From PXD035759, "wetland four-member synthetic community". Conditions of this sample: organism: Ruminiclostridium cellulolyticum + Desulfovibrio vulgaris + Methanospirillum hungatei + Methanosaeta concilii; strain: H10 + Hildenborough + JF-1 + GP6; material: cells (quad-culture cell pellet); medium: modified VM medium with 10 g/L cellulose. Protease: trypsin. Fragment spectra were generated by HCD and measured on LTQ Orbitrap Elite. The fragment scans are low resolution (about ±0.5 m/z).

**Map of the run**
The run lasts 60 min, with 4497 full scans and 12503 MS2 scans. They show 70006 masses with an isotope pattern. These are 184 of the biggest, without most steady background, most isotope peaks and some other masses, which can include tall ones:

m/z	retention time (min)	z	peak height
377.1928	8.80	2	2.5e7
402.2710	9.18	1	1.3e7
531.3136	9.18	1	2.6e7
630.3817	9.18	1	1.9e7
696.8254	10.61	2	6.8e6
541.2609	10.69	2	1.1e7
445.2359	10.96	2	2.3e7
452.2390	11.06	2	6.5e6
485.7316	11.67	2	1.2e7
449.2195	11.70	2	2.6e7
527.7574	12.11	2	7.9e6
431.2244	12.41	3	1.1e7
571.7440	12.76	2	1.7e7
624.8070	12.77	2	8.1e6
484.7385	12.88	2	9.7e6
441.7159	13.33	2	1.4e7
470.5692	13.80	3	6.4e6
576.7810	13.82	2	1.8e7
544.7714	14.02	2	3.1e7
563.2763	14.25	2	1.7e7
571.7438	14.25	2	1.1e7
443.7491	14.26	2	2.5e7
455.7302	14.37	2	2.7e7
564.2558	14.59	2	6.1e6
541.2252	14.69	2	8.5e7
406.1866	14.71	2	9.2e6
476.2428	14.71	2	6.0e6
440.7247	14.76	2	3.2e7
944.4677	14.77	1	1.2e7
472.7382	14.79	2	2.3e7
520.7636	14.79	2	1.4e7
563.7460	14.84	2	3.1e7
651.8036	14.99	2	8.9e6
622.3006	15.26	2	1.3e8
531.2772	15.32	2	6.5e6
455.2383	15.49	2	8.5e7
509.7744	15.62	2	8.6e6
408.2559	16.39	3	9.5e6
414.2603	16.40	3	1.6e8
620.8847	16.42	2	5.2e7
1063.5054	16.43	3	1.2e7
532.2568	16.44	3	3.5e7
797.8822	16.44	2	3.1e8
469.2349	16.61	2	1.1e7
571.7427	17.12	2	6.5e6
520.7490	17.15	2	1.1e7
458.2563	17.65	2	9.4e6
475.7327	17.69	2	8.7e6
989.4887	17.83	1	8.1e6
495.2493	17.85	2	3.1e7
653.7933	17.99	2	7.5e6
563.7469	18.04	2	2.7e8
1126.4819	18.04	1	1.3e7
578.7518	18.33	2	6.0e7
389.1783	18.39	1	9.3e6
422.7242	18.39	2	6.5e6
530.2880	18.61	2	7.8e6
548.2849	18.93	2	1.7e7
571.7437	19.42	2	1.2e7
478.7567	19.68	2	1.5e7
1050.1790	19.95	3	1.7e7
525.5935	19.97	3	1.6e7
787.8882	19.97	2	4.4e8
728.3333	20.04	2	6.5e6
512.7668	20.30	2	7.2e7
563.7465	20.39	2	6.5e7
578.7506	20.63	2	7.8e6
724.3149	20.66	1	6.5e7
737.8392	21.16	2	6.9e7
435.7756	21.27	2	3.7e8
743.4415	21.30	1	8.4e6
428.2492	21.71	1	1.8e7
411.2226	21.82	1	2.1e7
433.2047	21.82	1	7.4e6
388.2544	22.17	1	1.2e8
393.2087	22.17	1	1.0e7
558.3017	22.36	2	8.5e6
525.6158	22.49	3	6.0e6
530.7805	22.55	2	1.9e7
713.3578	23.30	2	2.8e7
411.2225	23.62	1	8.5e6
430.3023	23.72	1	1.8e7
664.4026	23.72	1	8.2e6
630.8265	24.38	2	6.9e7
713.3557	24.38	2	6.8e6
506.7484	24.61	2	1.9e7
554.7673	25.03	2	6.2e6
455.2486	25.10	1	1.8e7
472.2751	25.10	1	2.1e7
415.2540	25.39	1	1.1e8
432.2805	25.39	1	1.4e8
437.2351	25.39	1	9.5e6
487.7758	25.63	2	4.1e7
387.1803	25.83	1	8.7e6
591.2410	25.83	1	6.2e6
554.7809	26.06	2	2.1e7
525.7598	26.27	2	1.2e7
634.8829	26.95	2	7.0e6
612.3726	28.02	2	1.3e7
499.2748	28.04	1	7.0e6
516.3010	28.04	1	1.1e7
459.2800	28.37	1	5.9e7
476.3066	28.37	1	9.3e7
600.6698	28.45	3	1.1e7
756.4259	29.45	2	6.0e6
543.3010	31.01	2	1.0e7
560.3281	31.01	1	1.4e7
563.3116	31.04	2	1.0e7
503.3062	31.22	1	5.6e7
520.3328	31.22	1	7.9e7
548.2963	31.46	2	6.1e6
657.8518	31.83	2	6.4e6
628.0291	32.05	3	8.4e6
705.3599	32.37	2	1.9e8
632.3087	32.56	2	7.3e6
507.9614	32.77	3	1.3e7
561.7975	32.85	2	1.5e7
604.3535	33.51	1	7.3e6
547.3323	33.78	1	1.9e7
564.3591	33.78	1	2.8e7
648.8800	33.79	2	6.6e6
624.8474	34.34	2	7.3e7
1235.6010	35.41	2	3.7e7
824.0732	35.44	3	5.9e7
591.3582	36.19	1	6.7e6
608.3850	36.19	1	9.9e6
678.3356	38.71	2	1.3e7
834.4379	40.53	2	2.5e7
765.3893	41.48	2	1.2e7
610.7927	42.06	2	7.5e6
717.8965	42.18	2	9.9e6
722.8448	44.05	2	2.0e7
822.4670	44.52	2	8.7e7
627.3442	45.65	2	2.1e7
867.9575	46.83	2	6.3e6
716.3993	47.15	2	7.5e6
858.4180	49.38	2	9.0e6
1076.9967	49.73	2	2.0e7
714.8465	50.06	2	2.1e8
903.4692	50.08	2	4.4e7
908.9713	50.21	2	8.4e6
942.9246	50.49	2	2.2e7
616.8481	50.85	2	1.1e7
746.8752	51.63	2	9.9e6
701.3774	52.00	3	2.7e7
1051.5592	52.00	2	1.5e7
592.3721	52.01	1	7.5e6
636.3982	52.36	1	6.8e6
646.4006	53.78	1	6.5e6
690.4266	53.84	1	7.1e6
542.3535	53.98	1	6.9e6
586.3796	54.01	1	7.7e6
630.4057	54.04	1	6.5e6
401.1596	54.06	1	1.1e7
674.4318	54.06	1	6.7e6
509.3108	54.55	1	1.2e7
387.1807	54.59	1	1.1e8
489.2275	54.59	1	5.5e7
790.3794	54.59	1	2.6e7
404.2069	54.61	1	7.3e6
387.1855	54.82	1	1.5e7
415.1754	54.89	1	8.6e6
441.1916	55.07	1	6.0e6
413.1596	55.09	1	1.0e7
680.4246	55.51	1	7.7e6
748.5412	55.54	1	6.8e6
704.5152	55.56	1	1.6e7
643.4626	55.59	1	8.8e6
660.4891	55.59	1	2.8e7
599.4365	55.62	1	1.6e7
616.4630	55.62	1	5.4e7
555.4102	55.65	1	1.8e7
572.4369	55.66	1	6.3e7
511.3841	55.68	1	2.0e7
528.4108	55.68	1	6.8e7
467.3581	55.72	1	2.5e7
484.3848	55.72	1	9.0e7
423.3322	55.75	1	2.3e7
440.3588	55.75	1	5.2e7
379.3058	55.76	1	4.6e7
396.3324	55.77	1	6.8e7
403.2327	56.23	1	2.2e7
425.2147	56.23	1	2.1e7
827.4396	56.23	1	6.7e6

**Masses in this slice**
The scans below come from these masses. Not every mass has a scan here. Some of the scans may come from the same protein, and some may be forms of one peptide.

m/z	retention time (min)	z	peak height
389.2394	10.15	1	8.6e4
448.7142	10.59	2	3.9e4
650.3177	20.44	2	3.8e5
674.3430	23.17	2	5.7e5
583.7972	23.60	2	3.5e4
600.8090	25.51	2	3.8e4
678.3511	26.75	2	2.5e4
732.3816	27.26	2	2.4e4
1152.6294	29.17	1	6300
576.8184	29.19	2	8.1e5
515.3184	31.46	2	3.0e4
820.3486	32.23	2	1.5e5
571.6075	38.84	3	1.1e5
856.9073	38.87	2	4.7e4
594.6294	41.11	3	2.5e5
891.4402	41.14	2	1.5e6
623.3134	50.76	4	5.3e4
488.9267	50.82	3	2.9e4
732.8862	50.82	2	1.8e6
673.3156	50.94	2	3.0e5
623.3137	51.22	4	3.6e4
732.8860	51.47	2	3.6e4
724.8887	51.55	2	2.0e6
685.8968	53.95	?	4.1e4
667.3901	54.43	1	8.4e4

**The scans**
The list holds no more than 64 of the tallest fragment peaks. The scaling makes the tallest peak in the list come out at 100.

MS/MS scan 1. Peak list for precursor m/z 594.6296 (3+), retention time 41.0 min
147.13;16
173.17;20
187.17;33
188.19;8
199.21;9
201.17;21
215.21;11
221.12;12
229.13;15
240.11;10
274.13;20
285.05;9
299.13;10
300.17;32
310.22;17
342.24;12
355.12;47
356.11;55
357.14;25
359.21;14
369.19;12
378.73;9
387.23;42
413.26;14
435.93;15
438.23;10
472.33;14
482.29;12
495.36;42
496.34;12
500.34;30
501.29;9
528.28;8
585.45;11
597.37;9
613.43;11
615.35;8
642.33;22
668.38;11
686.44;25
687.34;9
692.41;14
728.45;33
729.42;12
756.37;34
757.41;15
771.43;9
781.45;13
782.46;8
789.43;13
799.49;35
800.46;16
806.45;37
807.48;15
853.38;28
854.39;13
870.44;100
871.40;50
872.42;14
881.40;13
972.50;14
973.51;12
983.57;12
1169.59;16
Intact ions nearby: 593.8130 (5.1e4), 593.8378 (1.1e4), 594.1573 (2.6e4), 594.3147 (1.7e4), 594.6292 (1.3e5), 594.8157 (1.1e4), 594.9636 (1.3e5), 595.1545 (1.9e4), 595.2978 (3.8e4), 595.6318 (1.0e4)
Rank 1: LSGEILDAINNM(+15.99)GGAYK
Confidence in the match: near certain, 99%
From: Small ribosomal subunit protein uS7 (rpsG, B8I5N6)
Assigned peaks:
ion	m/z
y1	147.13
y2	310.22
y4	438.23
y5	495.36
y6	642.33
y7	756.37
y7^2+	378.73
y8	870.44
y8^2+	435.93
y9	983.57
y11	1169.59
b2	201.17
b4	387.23
b5	500.34
b6	613.43
b7	728.45
b8	799.49
y8-NH3	853.38
b4-H2O	369.19
b5-H2O	482.29
b8-H2O	781.45
b14-H2O^2+	692.41
a2	173.17
a4	359.21
a5	472.33
y11^2+ or a6	585.45
y5 iso1	496.34
b5 iso1	501.29
b7 iso1	729.42
y7 iso1	757.41
b8-H2O iso1	782.46
b8 iso1	800.46
y8-NH3 iso1	854.39
y8 iso1	871.40

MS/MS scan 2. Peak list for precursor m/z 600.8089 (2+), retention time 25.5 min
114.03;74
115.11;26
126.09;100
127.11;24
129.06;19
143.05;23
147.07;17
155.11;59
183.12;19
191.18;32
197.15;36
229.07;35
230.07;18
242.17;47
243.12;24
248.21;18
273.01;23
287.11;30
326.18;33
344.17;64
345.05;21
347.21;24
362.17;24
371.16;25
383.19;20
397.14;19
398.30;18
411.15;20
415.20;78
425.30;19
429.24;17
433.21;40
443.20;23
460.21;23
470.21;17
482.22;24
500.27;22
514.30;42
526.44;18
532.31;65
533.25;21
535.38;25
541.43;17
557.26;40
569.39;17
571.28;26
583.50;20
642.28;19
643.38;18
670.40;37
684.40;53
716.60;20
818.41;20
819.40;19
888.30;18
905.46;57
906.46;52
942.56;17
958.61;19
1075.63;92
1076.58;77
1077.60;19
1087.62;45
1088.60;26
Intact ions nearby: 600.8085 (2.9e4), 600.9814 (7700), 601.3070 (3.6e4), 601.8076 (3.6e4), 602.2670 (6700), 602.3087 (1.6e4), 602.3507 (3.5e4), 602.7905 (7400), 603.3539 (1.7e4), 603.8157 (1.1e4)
Rank 1: unassigned

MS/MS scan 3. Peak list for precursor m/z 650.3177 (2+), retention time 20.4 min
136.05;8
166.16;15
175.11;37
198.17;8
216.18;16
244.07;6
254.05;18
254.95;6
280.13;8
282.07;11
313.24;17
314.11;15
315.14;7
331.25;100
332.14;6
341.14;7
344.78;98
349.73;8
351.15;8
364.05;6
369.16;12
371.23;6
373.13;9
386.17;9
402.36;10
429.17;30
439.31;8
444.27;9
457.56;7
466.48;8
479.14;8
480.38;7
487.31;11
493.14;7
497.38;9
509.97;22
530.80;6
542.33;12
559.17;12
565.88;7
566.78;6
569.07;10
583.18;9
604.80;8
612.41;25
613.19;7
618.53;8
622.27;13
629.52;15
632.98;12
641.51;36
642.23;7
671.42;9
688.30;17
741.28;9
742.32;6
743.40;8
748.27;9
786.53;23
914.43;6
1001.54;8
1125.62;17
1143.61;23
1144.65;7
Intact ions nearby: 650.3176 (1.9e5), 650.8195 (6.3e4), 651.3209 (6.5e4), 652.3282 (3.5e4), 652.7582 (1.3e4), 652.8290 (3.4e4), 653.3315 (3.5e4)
Rank 1: (-17.03)-QGLSQDEIDRR
Confidence in the match: near certain, 99%
From: Energy-coupling factor transporter ATP-binding protein EcfA2 (Ccel_0791, B8I812)
Assigned peaks:
ion	m/z
y1	175.11
y2	331.25
y4	559.17
y5	688.30
y5^2+	344.78
y6^2+	402.36
y7^2+	466.48
y8^2+	509.97
b3	282.07
b4	369.16
b5	497.38
b6	612.41
b7	741.28
b10	1125.62
y2-H2O	313.24
y3-NH3	429.17
y4-NH3	542.33
y5-NH3	671.42
y7-NH3	914.43
y8-NH3	1001.54
b4-H2O	351.15
b5-H2O	479.14
a3	254.05
a4	341.14
precursor-H2O^2+	641.51

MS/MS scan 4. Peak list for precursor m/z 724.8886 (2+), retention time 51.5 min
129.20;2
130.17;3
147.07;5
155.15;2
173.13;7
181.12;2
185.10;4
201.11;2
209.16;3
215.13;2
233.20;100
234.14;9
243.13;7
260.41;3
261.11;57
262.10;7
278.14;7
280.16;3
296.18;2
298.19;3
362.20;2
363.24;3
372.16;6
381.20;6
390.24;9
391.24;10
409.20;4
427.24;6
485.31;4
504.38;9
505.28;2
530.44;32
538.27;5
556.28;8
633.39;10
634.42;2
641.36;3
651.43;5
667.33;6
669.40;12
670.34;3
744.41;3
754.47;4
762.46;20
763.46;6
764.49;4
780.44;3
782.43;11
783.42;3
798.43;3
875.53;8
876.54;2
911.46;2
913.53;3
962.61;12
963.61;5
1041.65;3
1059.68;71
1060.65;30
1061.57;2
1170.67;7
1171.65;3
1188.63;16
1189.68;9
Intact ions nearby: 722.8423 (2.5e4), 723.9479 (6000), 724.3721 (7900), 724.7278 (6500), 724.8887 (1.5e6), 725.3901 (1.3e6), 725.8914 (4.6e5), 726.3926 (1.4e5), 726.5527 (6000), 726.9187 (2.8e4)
Rank 1: FLEPSIEELLMK
Confidence in the match: near certain, 99%
From: ABC transporter related (Ccel_0966, B8I968)
Assigned peaks:
ion	m/z
y1	147.07
y2	278.14
y3	391.24
y4	504.38
y5	633.39
y6	762.46
y7	875.53
y8	962.61
y9	1059.68
y9^2+	530.44
y10	1188.63
y11^2+	651.43
b2	261.11
b3	390.24
y1-H2O	129.20
y1-NH3	130.17
y6-H2O	744.41
y9-H2O	1041.65
y10-H2O	1170.67
b2-H2O	243.13
b3-H2O	372.16
b5-H2O	556.28
b6-H2O	669.40
b7-H2O	798.43
a2	233.20
a3	362.20
y4 iso1	505.28
y5 iso1	634.42
b6-H2O iso1	670.34
y6 iso1	763.46
y7 iso1	876.54
y8 iso1	963.61
y9 iso1	1060.65
y10 iso1	1189.68

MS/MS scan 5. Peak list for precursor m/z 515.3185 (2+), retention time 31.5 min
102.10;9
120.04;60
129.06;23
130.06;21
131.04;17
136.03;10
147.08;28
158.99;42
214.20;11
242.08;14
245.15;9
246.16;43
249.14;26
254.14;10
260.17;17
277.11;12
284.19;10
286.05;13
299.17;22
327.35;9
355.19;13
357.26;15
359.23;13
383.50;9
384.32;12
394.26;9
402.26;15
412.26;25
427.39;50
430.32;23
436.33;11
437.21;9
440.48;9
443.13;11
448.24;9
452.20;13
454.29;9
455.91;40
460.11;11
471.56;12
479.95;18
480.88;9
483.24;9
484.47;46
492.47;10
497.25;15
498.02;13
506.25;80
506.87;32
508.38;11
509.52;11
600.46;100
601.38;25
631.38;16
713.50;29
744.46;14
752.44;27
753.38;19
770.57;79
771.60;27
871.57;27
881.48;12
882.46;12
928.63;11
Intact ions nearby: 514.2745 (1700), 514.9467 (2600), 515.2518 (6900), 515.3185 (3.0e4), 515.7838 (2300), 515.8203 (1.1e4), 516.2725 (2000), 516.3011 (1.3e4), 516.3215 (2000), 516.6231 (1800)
Rank 1: TGTGLGLAIVK
Confidence in the match: near certain, 99%
From: histidine kinase (Ccel_1891, B8I396)
Assigned peaks:
ion	m/z
y1	147.08
y2	246.16
y3	359.23
y4	430.32
y6	600.46
y7	713.50
y7^2+	357.26
y8	770.57
y9	871.57
y9^2+	436.33
y10	928.63
b2	158.99
b3	260.17
y10-H2O^2+	455.91
b3-H2O	242.08
b4-H2O	299.17
a5	402.26
b5-H2O or y4-H2O	412.26
precursor-H2O^2+	506.25
y6 iso1	601.38
y8 iso1	771.60

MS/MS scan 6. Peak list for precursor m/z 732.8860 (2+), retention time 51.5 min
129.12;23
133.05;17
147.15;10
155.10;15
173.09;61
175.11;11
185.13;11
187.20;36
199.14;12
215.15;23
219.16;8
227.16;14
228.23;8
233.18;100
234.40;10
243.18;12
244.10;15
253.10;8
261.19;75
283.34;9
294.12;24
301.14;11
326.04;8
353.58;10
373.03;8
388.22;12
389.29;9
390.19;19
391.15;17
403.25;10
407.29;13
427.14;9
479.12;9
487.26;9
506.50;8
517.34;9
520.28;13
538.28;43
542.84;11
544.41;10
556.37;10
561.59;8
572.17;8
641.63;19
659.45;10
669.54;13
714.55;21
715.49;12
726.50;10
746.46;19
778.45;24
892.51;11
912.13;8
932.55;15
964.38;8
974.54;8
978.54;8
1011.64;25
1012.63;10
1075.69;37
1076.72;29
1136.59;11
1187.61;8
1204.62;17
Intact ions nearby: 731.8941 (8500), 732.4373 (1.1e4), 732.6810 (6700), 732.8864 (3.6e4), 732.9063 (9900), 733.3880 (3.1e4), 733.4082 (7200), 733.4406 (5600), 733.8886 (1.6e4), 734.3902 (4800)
Compared with scan 4, this peptide measures about 15.99 Da heavier. The peaks in common include that scan's b2, b3 and y1. Moved by the same mass: that scan's y2 to 294.12, y3 to 407.29, y4 to 520.28, y6 to 778.45, y8 to 978.54.
Rank 1: FLEPSIEELLM(+15.99)K
Confidence in the match: near certain, 99%
From: ABC transporter related (Ccel_0966, B8I968)
Assigned peaks:
ion	m/z
y1	147.15
y2	294.12
y3	407.29
y4	520.28
y6	778.45
y8	978.54
y9	1075.69
y9^2+	538.28
y10	1204.62
b2	261.19
b3	390.19
b4	487.26
y1-H2O	129.12
y10-NH3	1187.61
b2-H2O	243.18
b5-H2O	556.37
a2	233.18
y11^2+ or a6	659.45
y9 iso1	1076.72

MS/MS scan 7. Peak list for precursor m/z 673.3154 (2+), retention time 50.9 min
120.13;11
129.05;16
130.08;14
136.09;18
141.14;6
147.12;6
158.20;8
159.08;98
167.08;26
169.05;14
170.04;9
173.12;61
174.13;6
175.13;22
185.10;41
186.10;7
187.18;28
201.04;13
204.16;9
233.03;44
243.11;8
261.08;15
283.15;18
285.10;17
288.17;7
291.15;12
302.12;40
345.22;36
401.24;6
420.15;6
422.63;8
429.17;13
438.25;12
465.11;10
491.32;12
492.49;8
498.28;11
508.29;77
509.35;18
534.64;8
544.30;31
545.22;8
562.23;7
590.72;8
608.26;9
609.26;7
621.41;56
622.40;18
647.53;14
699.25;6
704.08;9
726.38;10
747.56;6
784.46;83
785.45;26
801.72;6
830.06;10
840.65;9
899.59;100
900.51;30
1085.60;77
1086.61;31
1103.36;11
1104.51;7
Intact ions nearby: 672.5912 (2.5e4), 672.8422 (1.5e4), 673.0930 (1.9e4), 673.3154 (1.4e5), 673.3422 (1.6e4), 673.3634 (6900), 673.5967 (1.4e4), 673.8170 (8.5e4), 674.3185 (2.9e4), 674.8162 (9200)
Rank 1: EMWDYIYGLR
Confidence in the match: near certain, 99%
From: ABC transporter related (Ccel_0966, B8I968)
Assigned peaks:
ion	m/z
y1	175.13
y2	288.17
y3	345.22
y4	508.29
y5	621.41
y6	784.46
y7	899.59
y8	1085.60
b2	261.08
b4	562.23
y1-NH3	158.20
y4-NH3	491.32
b2-H2O	243.11
b3-H2O	429.17
a2	233.03
immonium Y	136.09
immonium W	159.08
y4 iso1	509.35
y5 iso1	622.40
y6 iso1	785.45
y7 iso1	900.51
y8 iso1	1086.61

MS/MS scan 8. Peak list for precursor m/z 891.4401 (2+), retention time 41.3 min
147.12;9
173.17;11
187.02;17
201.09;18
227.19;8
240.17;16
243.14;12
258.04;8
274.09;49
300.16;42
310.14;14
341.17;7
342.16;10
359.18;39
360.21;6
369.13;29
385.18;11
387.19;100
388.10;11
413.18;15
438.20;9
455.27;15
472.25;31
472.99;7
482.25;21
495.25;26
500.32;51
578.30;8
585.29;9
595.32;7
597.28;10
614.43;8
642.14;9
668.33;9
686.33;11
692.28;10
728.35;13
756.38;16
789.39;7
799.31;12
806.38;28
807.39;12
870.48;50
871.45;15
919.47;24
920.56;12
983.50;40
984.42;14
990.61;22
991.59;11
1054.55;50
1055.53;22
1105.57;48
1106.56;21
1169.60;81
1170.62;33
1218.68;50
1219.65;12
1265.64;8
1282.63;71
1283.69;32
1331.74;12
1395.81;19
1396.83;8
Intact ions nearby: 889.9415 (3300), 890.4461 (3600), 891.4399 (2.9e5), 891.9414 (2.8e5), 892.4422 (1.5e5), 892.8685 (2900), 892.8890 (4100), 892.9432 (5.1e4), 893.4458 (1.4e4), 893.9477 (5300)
Same neutral mass as scan 1, at another charge and at about the same time. Shared peaks include scan 1's y1, y2, y4, y5, y7, y8, y9 and y11.
Rank 1: LSGEILDAINNM(+15.99)GGAYK
Confidence in the match: near certain, 99%
From: Small ribosomal subunit protein uS7 (rpsG, B8I5N6)
Assigned peaks:
ion	m/z
y1	147.12
y2	310.14
y4	438.20
y5	495.25
y7	756.38
y8	870.48
y9	983.50
y10	1054.55
y11	1169.60
y12	1282.63
y13	1395.81
b2	201.09
b3	258.04
b4	387.19
b5	500.32
b7	728.35
y12-NH3	1265.64
b3-H2O	240.17
b4-H2O	369.13
b5-H2O	482.25
b6-H2O	595.32
a2	173.17
a4	359.18
y11^2+ or a6	585.29
y12^2+ or y6	642.14
b4 iso1	388.10
y8 iso1	871.45
y9 iso1	984.42
y10 iso1	1055.53
y11 iso1	1170.62
y12 iso1	1283.69
y13 iso1	1396.83

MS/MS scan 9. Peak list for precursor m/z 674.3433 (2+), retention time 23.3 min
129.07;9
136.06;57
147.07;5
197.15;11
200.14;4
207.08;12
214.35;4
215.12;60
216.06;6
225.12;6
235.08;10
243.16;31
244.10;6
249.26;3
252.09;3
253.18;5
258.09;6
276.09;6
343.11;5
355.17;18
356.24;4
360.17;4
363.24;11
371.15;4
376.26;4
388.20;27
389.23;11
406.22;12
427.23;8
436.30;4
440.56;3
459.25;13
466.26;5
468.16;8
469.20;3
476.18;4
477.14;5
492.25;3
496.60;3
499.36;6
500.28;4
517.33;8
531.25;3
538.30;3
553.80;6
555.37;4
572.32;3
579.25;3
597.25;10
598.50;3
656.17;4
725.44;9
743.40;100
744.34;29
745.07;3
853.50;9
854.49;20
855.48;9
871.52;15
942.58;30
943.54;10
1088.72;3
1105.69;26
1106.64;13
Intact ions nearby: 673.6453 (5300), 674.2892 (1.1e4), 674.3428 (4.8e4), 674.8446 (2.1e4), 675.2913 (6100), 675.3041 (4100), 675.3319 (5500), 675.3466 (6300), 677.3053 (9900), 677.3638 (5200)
Rank 1: EIYAQPEQLEK
Confidence in the match: near certain, 99%
From: Energy-coupling factor transporter ATP-binding protein EcfA2 (Ccel_0791, B8I812)
Assigned peaks:
ion	m/z
y1	147.07
y2	276.09
y3	389.23
y4	517.33
y6	743.40
y7	871.52
y7^2+	436.30
y8	942.58
y9	1105.69
b2	243.16
b3	406.22
b4	477.14
y1-H2O	129.07
y2-H2O	258.09
y4-H2O	499.36
y6-H2O	725.44
y6-H2O^2+	363.24
y7-H2O	853.50
y7-NH3	854.49
y7-H2O^2+	427.23
b2-H2O	225.12
b3-H2O	388.20
b4-H2O	459.25
a2	215.12
immonium Y	136.06
y6 iso1	744.34
y7-NH3 iso1	855.48
y8 iso1	943.54
y9 iso1	1106.64

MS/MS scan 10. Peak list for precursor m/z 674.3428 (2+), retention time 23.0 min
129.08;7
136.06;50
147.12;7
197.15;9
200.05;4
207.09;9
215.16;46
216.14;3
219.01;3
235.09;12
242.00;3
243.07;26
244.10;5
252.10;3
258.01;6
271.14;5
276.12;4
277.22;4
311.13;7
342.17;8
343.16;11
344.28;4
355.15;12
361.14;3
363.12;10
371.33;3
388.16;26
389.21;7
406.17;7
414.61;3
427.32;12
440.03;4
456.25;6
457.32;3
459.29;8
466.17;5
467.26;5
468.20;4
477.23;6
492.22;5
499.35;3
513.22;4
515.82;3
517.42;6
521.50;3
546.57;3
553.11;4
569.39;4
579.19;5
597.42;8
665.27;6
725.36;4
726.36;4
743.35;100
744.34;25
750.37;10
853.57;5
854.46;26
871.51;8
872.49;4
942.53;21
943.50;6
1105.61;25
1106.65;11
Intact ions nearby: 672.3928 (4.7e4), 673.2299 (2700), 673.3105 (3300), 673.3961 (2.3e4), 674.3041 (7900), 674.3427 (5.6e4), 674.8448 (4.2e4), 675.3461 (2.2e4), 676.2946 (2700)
The same precursor as scan 9 and at about the same time. Recurring here: scan 9's b4, y1, y2, y4, y6, y7, y8 and y9.
Rank 1: EIYAQPEQLEK
Confidence in the match: near certain, 99%
From: Energy-coupling factor transporter ATP-binding protein EcfA2 (Ccel_0791, B8I812)
Assigned peaks:
ion	m/z
y1	147.12
y2	276.12
y4	517.42
y6	743.35
y7	871.51
y8	942.53
y9	1105.61
b2	243.07
b3	406.17
b4	477.23
y1-H2O	129.08
y3-H2O	371.33
y4-H2O	499.35
y6-H2O	725.36
y6-H2O^2+	363.12
y7-NH3	854.46
y7-H2O^2+	427.32
b3-H2O	388.16
b4-H2O	459.29
a2	215.16
immonium Y	136.06
y6 iso1	744.34
y7 iso1	872.49
y8 iso1	943.50
y9 iso1	1106.65

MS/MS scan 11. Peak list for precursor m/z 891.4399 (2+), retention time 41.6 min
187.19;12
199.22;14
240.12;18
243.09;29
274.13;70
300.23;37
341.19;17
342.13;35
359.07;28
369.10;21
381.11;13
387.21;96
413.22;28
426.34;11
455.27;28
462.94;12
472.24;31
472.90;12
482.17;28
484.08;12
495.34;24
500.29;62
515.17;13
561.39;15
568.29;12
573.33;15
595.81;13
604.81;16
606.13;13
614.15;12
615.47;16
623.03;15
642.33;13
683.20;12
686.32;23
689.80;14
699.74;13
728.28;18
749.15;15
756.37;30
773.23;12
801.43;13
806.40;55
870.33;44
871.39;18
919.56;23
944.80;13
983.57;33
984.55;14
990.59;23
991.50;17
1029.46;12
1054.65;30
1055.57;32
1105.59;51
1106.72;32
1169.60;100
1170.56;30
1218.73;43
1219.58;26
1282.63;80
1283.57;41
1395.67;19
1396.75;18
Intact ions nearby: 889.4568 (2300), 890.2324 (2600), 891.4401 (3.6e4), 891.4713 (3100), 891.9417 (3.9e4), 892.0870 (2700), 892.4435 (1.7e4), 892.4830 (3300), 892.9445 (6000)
Same precursor as scan 8 and at about the same time. The peaks in common include scan 8's y5, y7, y8, y9, y10, y11, y12 and y13.
Rank 1: LSGEILDAINNM(+15.99)GGAYK
Confidence in the match: near certain, 99%
From: Small ribosomal subunit protein uS7 (rpsG, B8I5N6)
Assigned peaks:
ion	m/z
y3	381.11
y5	495.34
y6	642.33
y7	756.37
y8	870.33
y9	983.57
y10	1054.65
y11	1169.60
y12	1282.63
y13	1395.67
b4	387.21
b5	500.29
b7	728.28
b3-H2O	240.12
b4-H2O	369.10
y8 iso1	871.39
y9 iso1	984.55
y11 iso1	1170.56
y12 iso1	1283.57
y13 iso1	1396.75

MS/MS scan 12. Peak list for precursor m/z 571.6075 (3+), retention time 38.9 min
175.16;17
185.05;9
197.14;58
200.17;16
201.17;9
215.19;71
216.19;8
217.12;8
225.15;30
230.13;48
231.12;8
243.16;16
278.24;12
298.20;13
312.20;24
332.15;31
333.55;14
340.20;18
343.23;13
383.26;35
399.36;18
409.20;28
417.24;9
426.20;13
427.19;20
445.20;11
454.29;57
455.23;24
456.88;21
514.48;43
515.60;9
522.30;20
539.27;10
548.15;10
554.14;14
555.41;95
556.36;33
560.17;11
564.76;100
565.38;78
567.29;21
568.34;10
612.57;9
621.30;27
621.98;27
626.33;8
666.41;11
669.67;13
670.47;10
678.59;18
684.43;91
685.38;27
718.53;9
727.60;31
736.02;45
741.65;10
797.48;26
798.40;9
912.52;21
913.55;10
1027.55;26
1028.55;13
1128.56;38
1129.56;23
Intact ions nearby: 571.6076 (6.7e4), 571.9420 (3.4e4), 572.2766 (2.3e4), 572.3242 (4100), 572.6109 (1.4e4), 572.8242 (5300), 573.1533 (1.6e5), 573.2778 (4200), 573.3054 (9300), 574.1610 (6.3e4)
Rank 1: ELDNITDDIETAAHR
Confidence in the match: near certain, 99%
From: Phosphate transport regulator (Ccel_2118, B8I430)
Assigned peaks:
ion	m/z
y1	175.16
y2	312.20
y3	383.26
y4	454.29
y5	555.41
y5^2+	278.24
y6	684.43
y7	797.48
y7^2+	399.36
y8	912.52
y8^2+	456.88
y9	1027.55
y9^2+	514.48
y10	1128.56
y10^2+	564.76
y12^2+	678.59
y13^2+	736.02
b2	243.16
b2-H2O	225.15
b3-H2O	340.20
b5-H2O	567.29
a2	215.19
y11^2+ or b11-H2O^2+	621.30
y5 iso1	556.36
y6 iso1	685.38
y7 iso1	798.40
y8 iso1	913.55
y9 iso1	1028.55
y10 iso1	1129.56

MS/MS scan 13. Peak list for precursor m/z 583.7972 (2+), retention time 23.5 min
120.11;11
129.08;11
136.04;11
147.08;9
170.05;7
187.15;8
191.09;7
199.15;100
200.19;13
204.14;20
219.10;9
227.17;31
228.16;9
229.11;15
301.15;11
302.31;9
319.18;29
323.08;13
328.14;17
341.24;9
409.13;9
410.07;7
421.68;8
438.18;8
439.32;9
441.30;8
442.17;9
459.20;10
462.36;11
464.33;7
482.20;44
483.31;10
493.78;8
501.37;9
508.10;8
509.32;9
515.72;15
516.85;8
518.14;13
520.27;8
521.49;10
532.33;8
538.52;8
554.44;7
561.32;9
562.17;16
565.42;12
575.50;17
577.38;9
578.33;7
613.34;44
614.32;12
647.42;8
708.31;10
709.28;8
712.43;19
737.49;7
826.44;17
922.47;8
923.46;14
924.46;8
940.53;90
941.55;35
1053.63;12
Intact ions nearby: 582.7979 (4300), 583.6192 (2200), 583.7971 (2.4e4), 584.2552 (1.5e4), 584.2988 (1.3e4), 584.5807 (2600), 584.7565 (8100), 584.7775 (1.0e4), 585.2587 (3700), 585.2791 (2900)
Rank 1: LINNVMYDGK
Confidence in the match: near certain, 99%
From: Small ribosomal subunit protein uS7 (rpsG, B8I5N6)
Assigned peaks:
ion	m/z
y1	147.08
y2	204.14
y3	319.18
y4	482.20
y5	613.34
y6	712.43
y7	826.44
y8	940.53
y9	1053.63
b2	227.17
b3	341.24
b5	554.44
y1-H2O	129.08
y2-NH3	187.15
y3-H2O	301.15
y4-H2O	464.33
y8-H2O	922.47
y8-NH3	923.46
b4-NH3	438.18
a2	199.15
immonium Y	136.04
y4 iso1	483.31
y5 iso1	614.32
y8-NH3 iso1	924.46
y8 iso1	941.55

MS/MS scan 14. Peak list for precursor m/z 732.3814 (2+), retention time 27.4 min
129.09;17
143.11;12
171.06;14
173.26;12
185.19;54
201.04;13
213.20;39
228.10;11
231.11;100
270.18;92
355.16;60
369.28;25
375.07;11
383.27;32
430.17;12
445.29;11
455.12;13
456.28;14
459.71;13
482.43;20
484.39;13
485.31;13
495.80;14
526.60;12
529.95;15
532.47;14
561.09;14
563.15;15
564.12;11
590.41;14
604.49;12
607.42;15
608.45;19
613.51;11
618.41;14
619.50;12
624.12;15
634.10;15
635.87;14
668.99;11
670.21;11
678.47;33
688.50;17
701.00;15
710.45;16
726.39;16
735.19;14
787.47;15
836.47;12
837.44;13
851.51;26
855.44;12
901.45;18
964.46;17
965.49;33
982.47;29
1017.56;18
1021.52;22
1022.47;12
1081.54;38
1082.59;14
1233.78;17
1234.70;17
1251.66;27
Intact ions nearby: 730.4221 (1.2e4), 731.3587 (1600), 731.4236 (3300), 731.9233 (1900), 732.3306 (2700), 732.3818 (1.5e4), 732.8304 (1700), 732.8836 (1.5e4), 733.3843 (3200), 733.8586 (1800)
Rank 1: VIGIVQQYKGM(+15.99)PD
Confidence in the match: near certain, 99%
From: ABC transporter related (Ccel_0966, B8I968)
Assigned peaks:
ion	m/z
y2	231.11
y5	563.15
y6	726.39
y8	982.47
y9	1081.54
y11	1251.66
b2	213.20
b3	270.18
b4	383.27
b5	482.43
b8	901.45
b11	1233.78
y8-H2O	964.46
a2	185.19
a7	710.45
y9 iso1	1082.59
b11 iso1	1234.70

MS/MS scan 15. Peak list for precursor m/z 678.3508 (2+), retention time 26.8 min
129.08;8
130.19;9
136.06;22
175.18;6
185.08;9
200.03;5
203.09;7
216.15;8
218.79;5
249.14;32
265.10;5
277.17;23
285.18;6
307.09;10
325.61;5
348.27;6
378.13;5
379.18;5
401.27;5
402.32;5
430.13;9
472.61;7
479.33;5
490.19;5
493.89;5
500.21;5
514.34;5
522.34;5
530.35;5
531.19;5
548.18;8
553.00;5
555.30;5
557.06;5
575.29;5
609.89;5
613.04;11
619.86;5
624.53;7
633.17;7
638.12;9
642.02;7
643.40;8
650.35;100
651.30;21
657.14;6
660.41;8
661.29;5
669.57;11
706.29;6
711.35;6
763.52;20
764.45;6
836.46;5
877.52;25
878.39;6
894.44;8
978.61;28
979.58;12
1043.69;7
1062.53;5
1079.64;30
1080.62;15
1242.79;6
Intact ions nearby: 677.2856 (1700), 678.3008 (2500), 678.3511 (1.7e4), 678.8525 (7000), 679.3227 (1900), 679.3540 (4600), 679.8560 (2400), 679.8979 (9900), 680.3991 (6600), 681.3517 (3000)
Rank 1: IYTTNIPTNYR
Confidence in the match: near certain, 99%
From: cellulase (Ccel_0417, B8I5Y4)
Assigned peaks:
ion	m/z
y1	175.18
y5	650.35
y6	763.52
y7	877.52
y8	978.61
y9	1079.64
y10	1242.79
b2	277.17
b3	378.13
b4	479.33
y9-NH3	1062.53
y10-H2O^2+	613.04
b5-H2O	575.29
a2	249.14
precursor-H2O^2+	669.57
immonium Y	136.06
y5 iso1	651.30
y6 iso1	764.45
y7 iso1	878.39
y8 iso1	979.58
y9 iso1	1080.62

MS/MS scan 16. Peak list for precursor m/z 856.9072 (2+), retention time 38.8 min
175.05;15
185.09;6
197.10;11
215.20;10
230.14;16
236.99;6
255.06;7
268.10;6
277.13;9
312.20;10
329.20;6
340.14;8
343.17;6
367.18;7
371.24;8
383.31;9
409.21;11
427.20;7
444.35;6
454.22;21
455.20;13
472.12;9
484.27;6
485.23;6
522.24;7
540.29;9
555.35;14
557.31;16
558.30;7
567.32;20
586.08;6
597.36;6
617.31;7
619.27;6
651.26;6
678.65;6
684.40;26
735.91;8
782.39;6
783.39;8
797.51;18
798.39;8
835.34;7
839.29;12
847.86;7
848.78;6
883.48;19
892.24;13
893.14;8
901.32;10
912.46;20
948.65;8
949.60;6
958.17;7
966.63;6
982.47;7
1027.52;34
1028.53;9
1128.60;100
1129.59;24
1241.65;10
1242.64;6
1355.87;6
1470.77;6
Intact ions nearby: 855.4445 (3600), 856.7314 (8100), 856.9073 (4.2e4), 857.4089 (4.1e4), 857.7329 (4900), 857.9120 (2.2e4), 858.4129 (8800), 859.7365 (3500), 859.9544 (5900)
Same neutral mass as scan 12, in a different charge state and at about the same time. The peaks in common include that scan's y3, y5, y6, y7, y8, y9, y10 and y13^2+.
Rank 1: ELDNITDDIETAAHR
Confidence in the match: near certain, 99%
From: Phosphate transport regulator (Ccel_2118, B8I430)
Assigned peaks:
ion	m/z
y1	175.05
y2	312.20
y3	383.31
y5	555.35
y6	684.40
y7	797.51
y8	912.46
y9	1027.52
y10	1128.60
y11	1241.65
y13	1470.77
y13^2+	735.91
b4	472.12
b3-H2O	340.14
b5-H2O	567.32
b7-H2O	783.39
a2	215.20
a4	444.35
a5	557.31
b4-H2O or y4	454.22
precursor-H2O^2+	847.86
y7 iso1	798.39
y9 iso1	1028.53
y10 iso1	1129.59

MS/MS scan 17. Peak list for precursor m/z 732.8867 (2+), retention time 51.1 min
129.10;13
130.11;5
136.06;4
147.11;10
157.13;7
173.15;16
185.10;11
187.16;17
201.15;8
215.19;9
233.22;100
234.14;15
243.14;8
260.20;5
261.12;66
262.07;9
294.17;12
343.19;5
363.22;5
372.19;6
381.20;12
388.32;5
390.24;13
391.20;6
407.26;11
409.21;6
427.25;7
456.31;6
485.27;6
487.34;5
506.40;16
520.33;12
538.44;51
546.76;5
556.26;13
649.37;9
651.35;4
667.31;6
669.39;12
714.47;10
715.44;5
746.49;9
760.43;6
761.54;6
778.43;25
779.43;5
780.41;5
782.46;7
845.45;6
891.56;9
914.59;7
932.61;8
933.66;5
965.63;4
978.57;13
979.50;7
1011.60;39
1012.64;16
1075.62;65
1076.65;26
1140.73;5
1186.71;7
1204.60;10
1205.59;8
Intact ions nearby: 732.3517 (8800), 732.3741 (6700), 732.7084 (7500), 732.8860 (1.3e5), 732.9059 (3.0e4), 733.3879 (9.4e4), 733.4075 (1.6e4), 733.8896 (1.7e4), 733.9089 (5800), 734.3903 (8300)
Same precursor as scan 6 and at about the same time. The peaks in common include scan 6's y2, y3, y4, y6, y8, y9, y9^2+ and y10.
Rank 1: FLEPSIEELLM(+15.99)K
Confidence in the match: near certain, 99%
From: ABC transporter related (Ccel_0966, B8I968)
Assigned peaks:
ion	m/z
y1	147.11
y2	294.17
y3	407.26
y4	520.33
y5	649.37
y6	778.43
y7	891.56
y8	978.57
y9	1075.62
y9^2+	538.44
y10	1204.60
b2	261.12
b3	390.24
b4	487.34
y1-H2O	129.10
y6-H2O	760.43
y10-H2O	1186.71
b2-H2O	243.14
b3-H2O	372.19
b5-H2O	556.26
b6-H2O	669.39
a2	233.22
y6 iso1	779.43
y8 iso1	979.50
y9 iso1	1076.65
y10 iso1	1205.59

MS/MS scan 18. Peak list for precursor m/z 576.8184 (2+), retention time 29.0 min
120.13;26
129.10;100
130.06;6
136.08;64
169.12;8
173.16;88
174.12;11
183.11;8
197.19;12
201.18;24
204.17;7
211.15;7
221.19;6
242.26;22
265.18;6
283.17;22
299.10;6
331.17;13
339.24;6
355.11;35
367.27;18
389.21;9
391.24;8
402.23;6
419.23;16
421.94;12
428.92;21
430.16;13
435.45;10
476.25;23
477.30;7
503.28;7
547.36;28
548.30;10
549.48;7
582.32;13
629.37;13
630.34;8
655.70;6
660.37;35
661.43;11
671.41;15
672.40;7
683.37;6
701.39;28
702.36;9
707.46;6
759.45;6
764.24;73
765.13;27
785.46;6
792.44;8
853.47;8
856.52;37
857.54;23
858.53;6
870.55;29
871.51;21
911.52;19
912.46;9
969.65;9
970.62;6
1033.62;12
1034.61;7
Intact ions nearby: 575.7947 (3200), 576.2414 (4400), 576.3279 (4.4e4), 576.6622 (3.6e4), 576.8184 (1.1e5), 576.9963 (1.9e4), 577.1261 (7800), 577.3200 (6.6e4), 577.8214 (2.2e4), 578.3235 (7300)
Rank 1: LKPLPTGYYT
Confidence in the match: near certain, 99%
From: cellulase (Ccel_0417, B8I5Y4)
Assigned peaks:
ion	m/z
y1	120.13
y2	283.17
y4	503.28
y6	701.39
y8	911.52
b2	242.26
b3	339.24
b7	707.46
b8	870.55
b9	1033.62
y2-H2O	265.18
y6-H2O	683.37
b4-NH3	435.45
b8-NH3	853.47
immonium Y	136.08
y6 iso1	702.36
b8 iso1	871.51
y8 iso1	912.46
b9 iso1	1034.61

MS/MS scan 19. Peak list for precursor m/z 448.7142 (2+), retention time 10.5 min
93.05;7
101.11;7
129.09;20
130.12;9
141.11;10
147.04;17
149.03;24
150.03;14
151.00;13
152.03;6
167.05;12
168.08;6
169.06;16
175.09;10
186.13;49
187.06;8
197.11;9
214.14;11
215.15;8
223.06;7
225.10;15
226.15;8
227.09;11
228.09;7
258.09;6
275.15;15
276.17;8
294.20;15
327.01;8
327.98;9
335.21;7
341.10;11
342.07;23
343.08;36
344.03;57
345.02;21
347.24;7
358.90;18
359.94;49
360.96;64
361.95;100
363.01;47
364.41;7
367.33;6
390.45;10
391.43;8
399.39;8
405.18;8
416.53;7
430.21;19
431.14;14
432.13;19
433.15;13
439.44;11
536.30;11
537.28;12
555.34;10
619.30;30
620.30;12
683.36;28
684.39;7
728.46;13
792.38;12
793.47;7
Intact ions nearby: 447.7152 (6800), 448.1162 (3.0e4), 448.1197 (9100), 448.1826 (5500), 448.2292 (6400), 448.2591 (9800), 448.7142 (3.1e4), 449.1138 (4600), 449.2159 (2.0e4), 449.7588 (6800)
Rank 1: NVM(+15.99)IEM(+15.99)K
Confidence in the match: near certain, 99%
From: Phosphate transport regulator (Ccel_2118, B8I430)
Assigned peaks:
ion	m/z
y1	147.04
y2	294.20
y4	536.30
y5	683.36
b2	214.14
b3	360.96
y1-H2O	129.09
y3-H2O	405.18
b2-NH3	197.11
b3-H2O	343.08
b3-NH3	344.03
a2	186.13
y5 iso1	684.39

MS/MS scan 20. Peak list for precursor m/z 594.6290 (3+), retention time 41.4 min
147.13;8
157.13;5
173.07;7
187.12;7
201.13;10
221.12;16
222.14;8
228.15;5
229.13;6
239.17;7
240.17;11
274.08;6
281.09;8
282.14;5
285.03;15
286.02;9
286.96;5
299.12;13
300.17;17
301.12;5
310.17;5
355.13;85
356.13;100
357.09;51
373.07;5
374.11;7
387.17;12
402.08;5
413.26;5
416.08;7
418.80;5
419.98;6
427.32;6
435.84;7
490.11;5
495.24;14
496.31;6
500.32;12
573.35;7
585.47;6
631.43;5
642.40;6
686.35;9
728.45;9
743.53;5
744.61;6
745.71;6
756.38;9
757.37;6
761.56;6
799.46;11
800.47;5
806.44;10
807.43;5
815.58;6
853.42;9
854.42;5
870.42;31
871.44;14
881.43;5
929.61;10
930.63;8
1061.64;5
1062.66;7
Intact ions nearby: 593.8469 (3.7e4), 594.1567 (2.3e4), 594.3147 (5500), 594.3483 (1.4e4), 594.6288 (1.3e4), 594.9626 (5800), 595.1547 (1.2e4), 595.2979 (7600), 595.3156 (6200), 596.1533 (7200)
The same neutral mass as scan 11, at another charge and at about the same time. Shared peaks include that scan's b4, b5, b7, y5, y6, y7 and y8.
Rank 1: LSGEILDAINNM(+15.99)GGAYK
Confidence in the match: near certain, 99%
From: Small ribosomal subunit protein uS7 (rpsG, B8I5N6)
Assigned peaks:
ion	m/z
y1	147.13
y2	310.17
y5	495.24
y6	642.40
y7	756.38
y8	870.42
y8^2+	435.84
b2	201.13
b4	387.17
b5	500.32
b7	728.45
b8	799.46
y8-NH3	853.42
b3-H2O	240.17
a2	173.07
y7 iso1	757.37
b8 iso1	800.47
y8-NH3 iso1	854.42
y8 iso1	871.44

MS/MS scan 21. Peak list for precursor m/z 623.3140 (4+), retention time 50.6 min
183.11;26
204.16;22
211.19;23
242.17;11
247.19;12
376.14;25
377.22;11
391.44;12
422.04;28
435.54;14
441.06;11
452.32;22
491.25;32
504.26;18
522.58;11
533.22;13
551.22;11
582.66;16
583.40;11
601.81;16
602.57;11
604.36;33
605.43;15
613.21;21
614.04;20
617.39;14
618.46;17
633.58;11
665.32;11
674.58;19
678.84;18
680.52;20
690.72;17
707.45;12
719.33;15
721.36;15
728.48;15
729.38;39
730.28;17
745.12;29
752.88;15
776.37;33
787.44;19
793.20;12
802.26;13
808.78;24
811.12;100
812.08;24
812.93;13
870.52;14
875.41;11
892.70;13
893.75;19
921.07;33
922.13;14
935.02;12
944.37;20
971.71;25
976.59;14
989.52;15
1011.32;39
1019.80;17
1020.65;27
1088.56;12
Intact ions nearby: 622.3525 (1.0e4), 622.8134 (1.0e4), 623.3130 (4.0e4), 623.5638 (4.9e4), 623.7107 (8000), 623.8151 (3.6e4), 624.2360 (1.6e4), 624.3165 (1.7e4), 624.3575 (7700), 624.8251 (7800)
Relative to scan 18, the neutral mass is about 1337.60 Da heavier. Shared peaks include scan 18's b2, b7 and b8.
Rank 1: LKPLPTGYYTMHVNVGDLDGDGK
Confidence in the match: near certain, 99%
From: cellulase (Ccel_0417, B8I5Y4)
Assigned peaks:
ion	m/z
y2	204.16
y4	376.14
y5	491.25
y6	604.36
y7	719.33
y8	776.37
y9	875.41
y10	989.52
y11	1088.56
y13^2+	678.84
y14^2+	729.38
y15^2+	811.12
y16^2+	892.70
y17^2+	921.07
y18^2+	971.71
b2	242.17
b4	452.32
b7	707.45
b8	870.52
b11^2+	633.58
b14^2+	808.78
b17-H2O^2+	935.02
y6 iso1	605.43

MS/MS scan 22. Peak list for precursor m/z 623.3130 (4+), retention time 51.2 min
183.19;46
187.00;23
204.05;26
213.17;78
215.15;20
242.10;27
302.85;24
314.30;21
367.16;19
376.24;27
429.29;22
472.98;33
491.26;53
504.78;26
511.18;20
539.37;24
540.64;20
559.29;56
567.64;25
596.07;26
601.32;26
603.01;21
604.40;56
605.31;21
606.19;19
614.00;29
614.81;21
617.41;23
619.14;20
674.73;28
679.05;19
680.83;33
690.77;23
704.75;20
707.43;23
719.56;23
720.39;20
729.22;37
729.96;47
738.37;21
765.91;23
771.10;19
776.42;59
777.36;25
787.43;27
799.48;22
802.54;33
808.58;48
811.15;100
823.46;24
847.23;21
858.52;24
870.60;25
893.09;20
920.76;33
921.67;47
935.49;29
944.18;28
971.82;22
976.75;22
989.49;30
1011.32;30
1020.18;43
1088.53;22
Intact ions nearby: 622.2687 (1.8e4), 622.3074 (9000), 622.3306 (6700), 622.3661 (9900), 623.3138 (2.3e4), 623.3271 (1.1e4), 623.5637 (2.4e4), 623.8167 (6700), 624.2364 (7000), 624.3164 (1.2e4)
Same precursor as scan 21. Recurring here: that scan's y8, y10, y11, y13^2+, y14^2+, y15^2+, y17^2+ and y18^2+.
Rank 1: LKPLPTGYYTMHVNVGDLDGDGK
Confidence in the match: near certain, 99%
From: cellulase (Ccel_0417, B8I5Y4)
Assigned peaks:
ion	m/z
y2	204.05
y4	376.24
y5	491.26
y6	604.40
y6^2+	302.85
y8	776.42
y10	989.49
y11	1088.53
y13^2+	679.05
y14^2+	729.22
y15^2+	811.15
y17^2+	920.76
y18^2+	971.82
y19^2+	1020.18
b7	707.43
b8	870.60
b14^2+	808.58
b17^2+	944.18
b14-H2O^2+	799.48
precursor-H2O^4+	619.14
y6 iso1	605.31
y8 iso1	777.36

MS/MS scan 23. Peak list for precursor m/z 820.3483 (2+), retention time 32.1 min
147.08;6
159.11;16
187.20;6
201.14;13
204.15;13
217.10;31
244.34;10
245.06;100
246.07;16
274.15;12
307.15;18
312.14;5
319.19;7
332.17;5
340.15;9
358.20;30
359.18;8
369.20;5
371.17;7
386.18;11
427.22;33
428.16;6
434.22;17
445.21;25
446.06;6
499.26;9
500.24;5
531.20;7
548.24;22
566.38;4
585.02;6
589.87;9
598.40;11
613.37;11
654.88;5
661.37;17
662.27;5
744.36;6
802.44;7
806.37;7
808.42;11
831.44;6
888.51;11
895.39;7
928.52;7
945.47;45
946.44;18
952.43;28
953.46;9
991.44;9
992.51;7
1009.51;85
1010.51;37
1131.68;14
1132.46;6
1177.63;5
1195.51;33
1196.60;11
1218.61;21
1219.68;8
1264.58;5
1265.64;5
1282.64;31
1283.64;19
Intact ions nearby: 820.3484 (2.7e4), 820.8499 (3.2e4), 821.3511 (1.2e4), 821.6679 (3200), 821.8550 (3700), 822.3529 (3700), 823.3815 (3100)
Rank 1: DEISWGGSM(+15.99)LNDDGK
Confidence in the match: near certain, 99%
From: cellulase (Ccel_0417, B8I5Y4)
Assigned peaks:
ion	m/z
y1	147.08
y2	204.15
y3	319.19
y4	434.22
y5	548.24
y6	661.37
y7	808.42
y8	895.39
y9	952.43
y10	1009.51
y11	1195.51
y11^2+	598.40
y12	1282.64
b2	245.06
b3	358.20
b4	445.21
y2-NH3	187.20
y5-NH3	531.20
y10-H2O	991.44
y11-H2O	1177.63
y12-H2O	1264.58
b3-H2O	340.15
b4-H2O	427.22
b5-H2O	613.37
a2	217.10
immonium W	159.11
b3 iso1	359.18
b4 iso1	446.06
y6 iso1	662.27
y9 iso1	953.46
y10 iso1	1010.51
y11 iso1	1196.60
y12-H2O iso1	1265.64
y12 iso1	1283.64

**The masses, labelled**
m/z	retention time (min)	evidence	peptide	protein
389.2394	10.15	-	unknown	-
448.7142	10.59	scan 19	NVM(+15.99)IEM(+15.99)K	Phosphate transport regulator (B8I430)
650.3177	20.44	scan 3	(-17.03)-QGLSQDEIDRR	Energy-coupling factor transporter ATP-binding protein EcfA2 (B8I812)
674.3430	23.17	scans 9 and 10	EIYAQPEQLEK	Energy-coupling factor transporter ATP-binding protein EcfA2 (B8I812)
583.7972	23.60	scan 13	LINNVMYDGK	rpsG
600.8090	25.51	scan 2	unknown	-
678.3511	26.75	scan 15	IYTTNIPTNYR	cellulase (B8I5Y4)
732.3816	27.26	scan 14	VIGIVQQYKGM(+15.99)PD	ABC transporter related (B8I968)
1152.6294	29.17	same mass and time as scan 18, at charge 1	LKPLPTGYYT	cellulase (B8I5Y4)
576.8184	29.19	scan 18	LKPLPTGYYT	cellulase (B8I5Y4)
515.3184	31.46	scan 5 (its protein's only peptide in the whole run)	TGTGLGLAIVK	histidine kinase (B8I396) (rests on one peptide)
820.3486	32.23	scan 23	DEISWGGSM(+15.99)LNDDGK	cellulase (B8I5Y4)
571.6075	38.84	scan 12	ELDNITDDIETAAHR	Phosphate transport regulator (B8I430)
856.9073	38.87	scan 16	ELDNITDDIETAAHR	Phosphate transport regulator (B8I430)
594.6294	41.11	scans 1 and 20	LSGEILDAINNM(+15.99)GGAYK	rpsG
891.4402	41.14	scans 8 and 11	LSGEILDAINNM(+15.99)GGAYK	rpsG
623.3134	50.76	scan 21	LKPLPTGYYTMHVNVGDLDGDGK	cellulase (B8I5Y4)
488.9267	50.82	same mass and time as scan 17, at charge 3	FLEPSIEELLM(+15.99)K	ABC transporter related (B8I968)
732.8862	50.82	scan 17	FLEPSIEELLM(+15.99)K	ABC transporter related (B8I968)
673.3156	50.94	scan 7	EMWDYIYGLR	ABC transporter related (B8I968)
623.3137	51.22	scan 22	LKPLPTGYYTMHVNVGDLDGDGK	cellulase (B8I5Y4)
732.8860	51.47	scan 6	FLEPSIEELLM(+15.99)K	ABC transporter related (B8I968)
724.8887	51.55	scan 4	FLEPSIEELLMK	ABC transporter related (B8I968)
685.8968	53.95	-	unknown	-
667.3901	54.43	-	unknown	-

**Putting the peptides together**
- Scans 1, 8, 11, 13 and 20: 2 peptides of Small ribosomal subunit protein uS7 (rpsG, B8I5N6). These scans cover residues 26-35 and 120-136 of its 156 residues.
- Scans 3, 9 and 10: 2 peptides of Energy-coupling factor transporter ATP-binding protein EcfA2 (Ccel_0791, B8I812). These scans cover residues 110-120 and 228-238 of its 280 residues.
- Scans 4, 6, 7, 14 and 17: 3 peptides of ABC transporter related (Ccel_0966, B8I968). These scans cover residues 76-88, 167-176 and 292-303 of its 310 residues.
- Scans 12, 16 and 19: 2 peptides of Phosphate transport regulator (Ccel_2118, B8I430). These scans cover residues 83-97 and 126-132 of its 207 residues.
- Scans 15, 18, 21, 22 and 23: 4 peptides of cellulase (Ccel_0417, B8I5Y4). These scans cover residues 145-167, 379-393 and 576-586 of its 848 residues.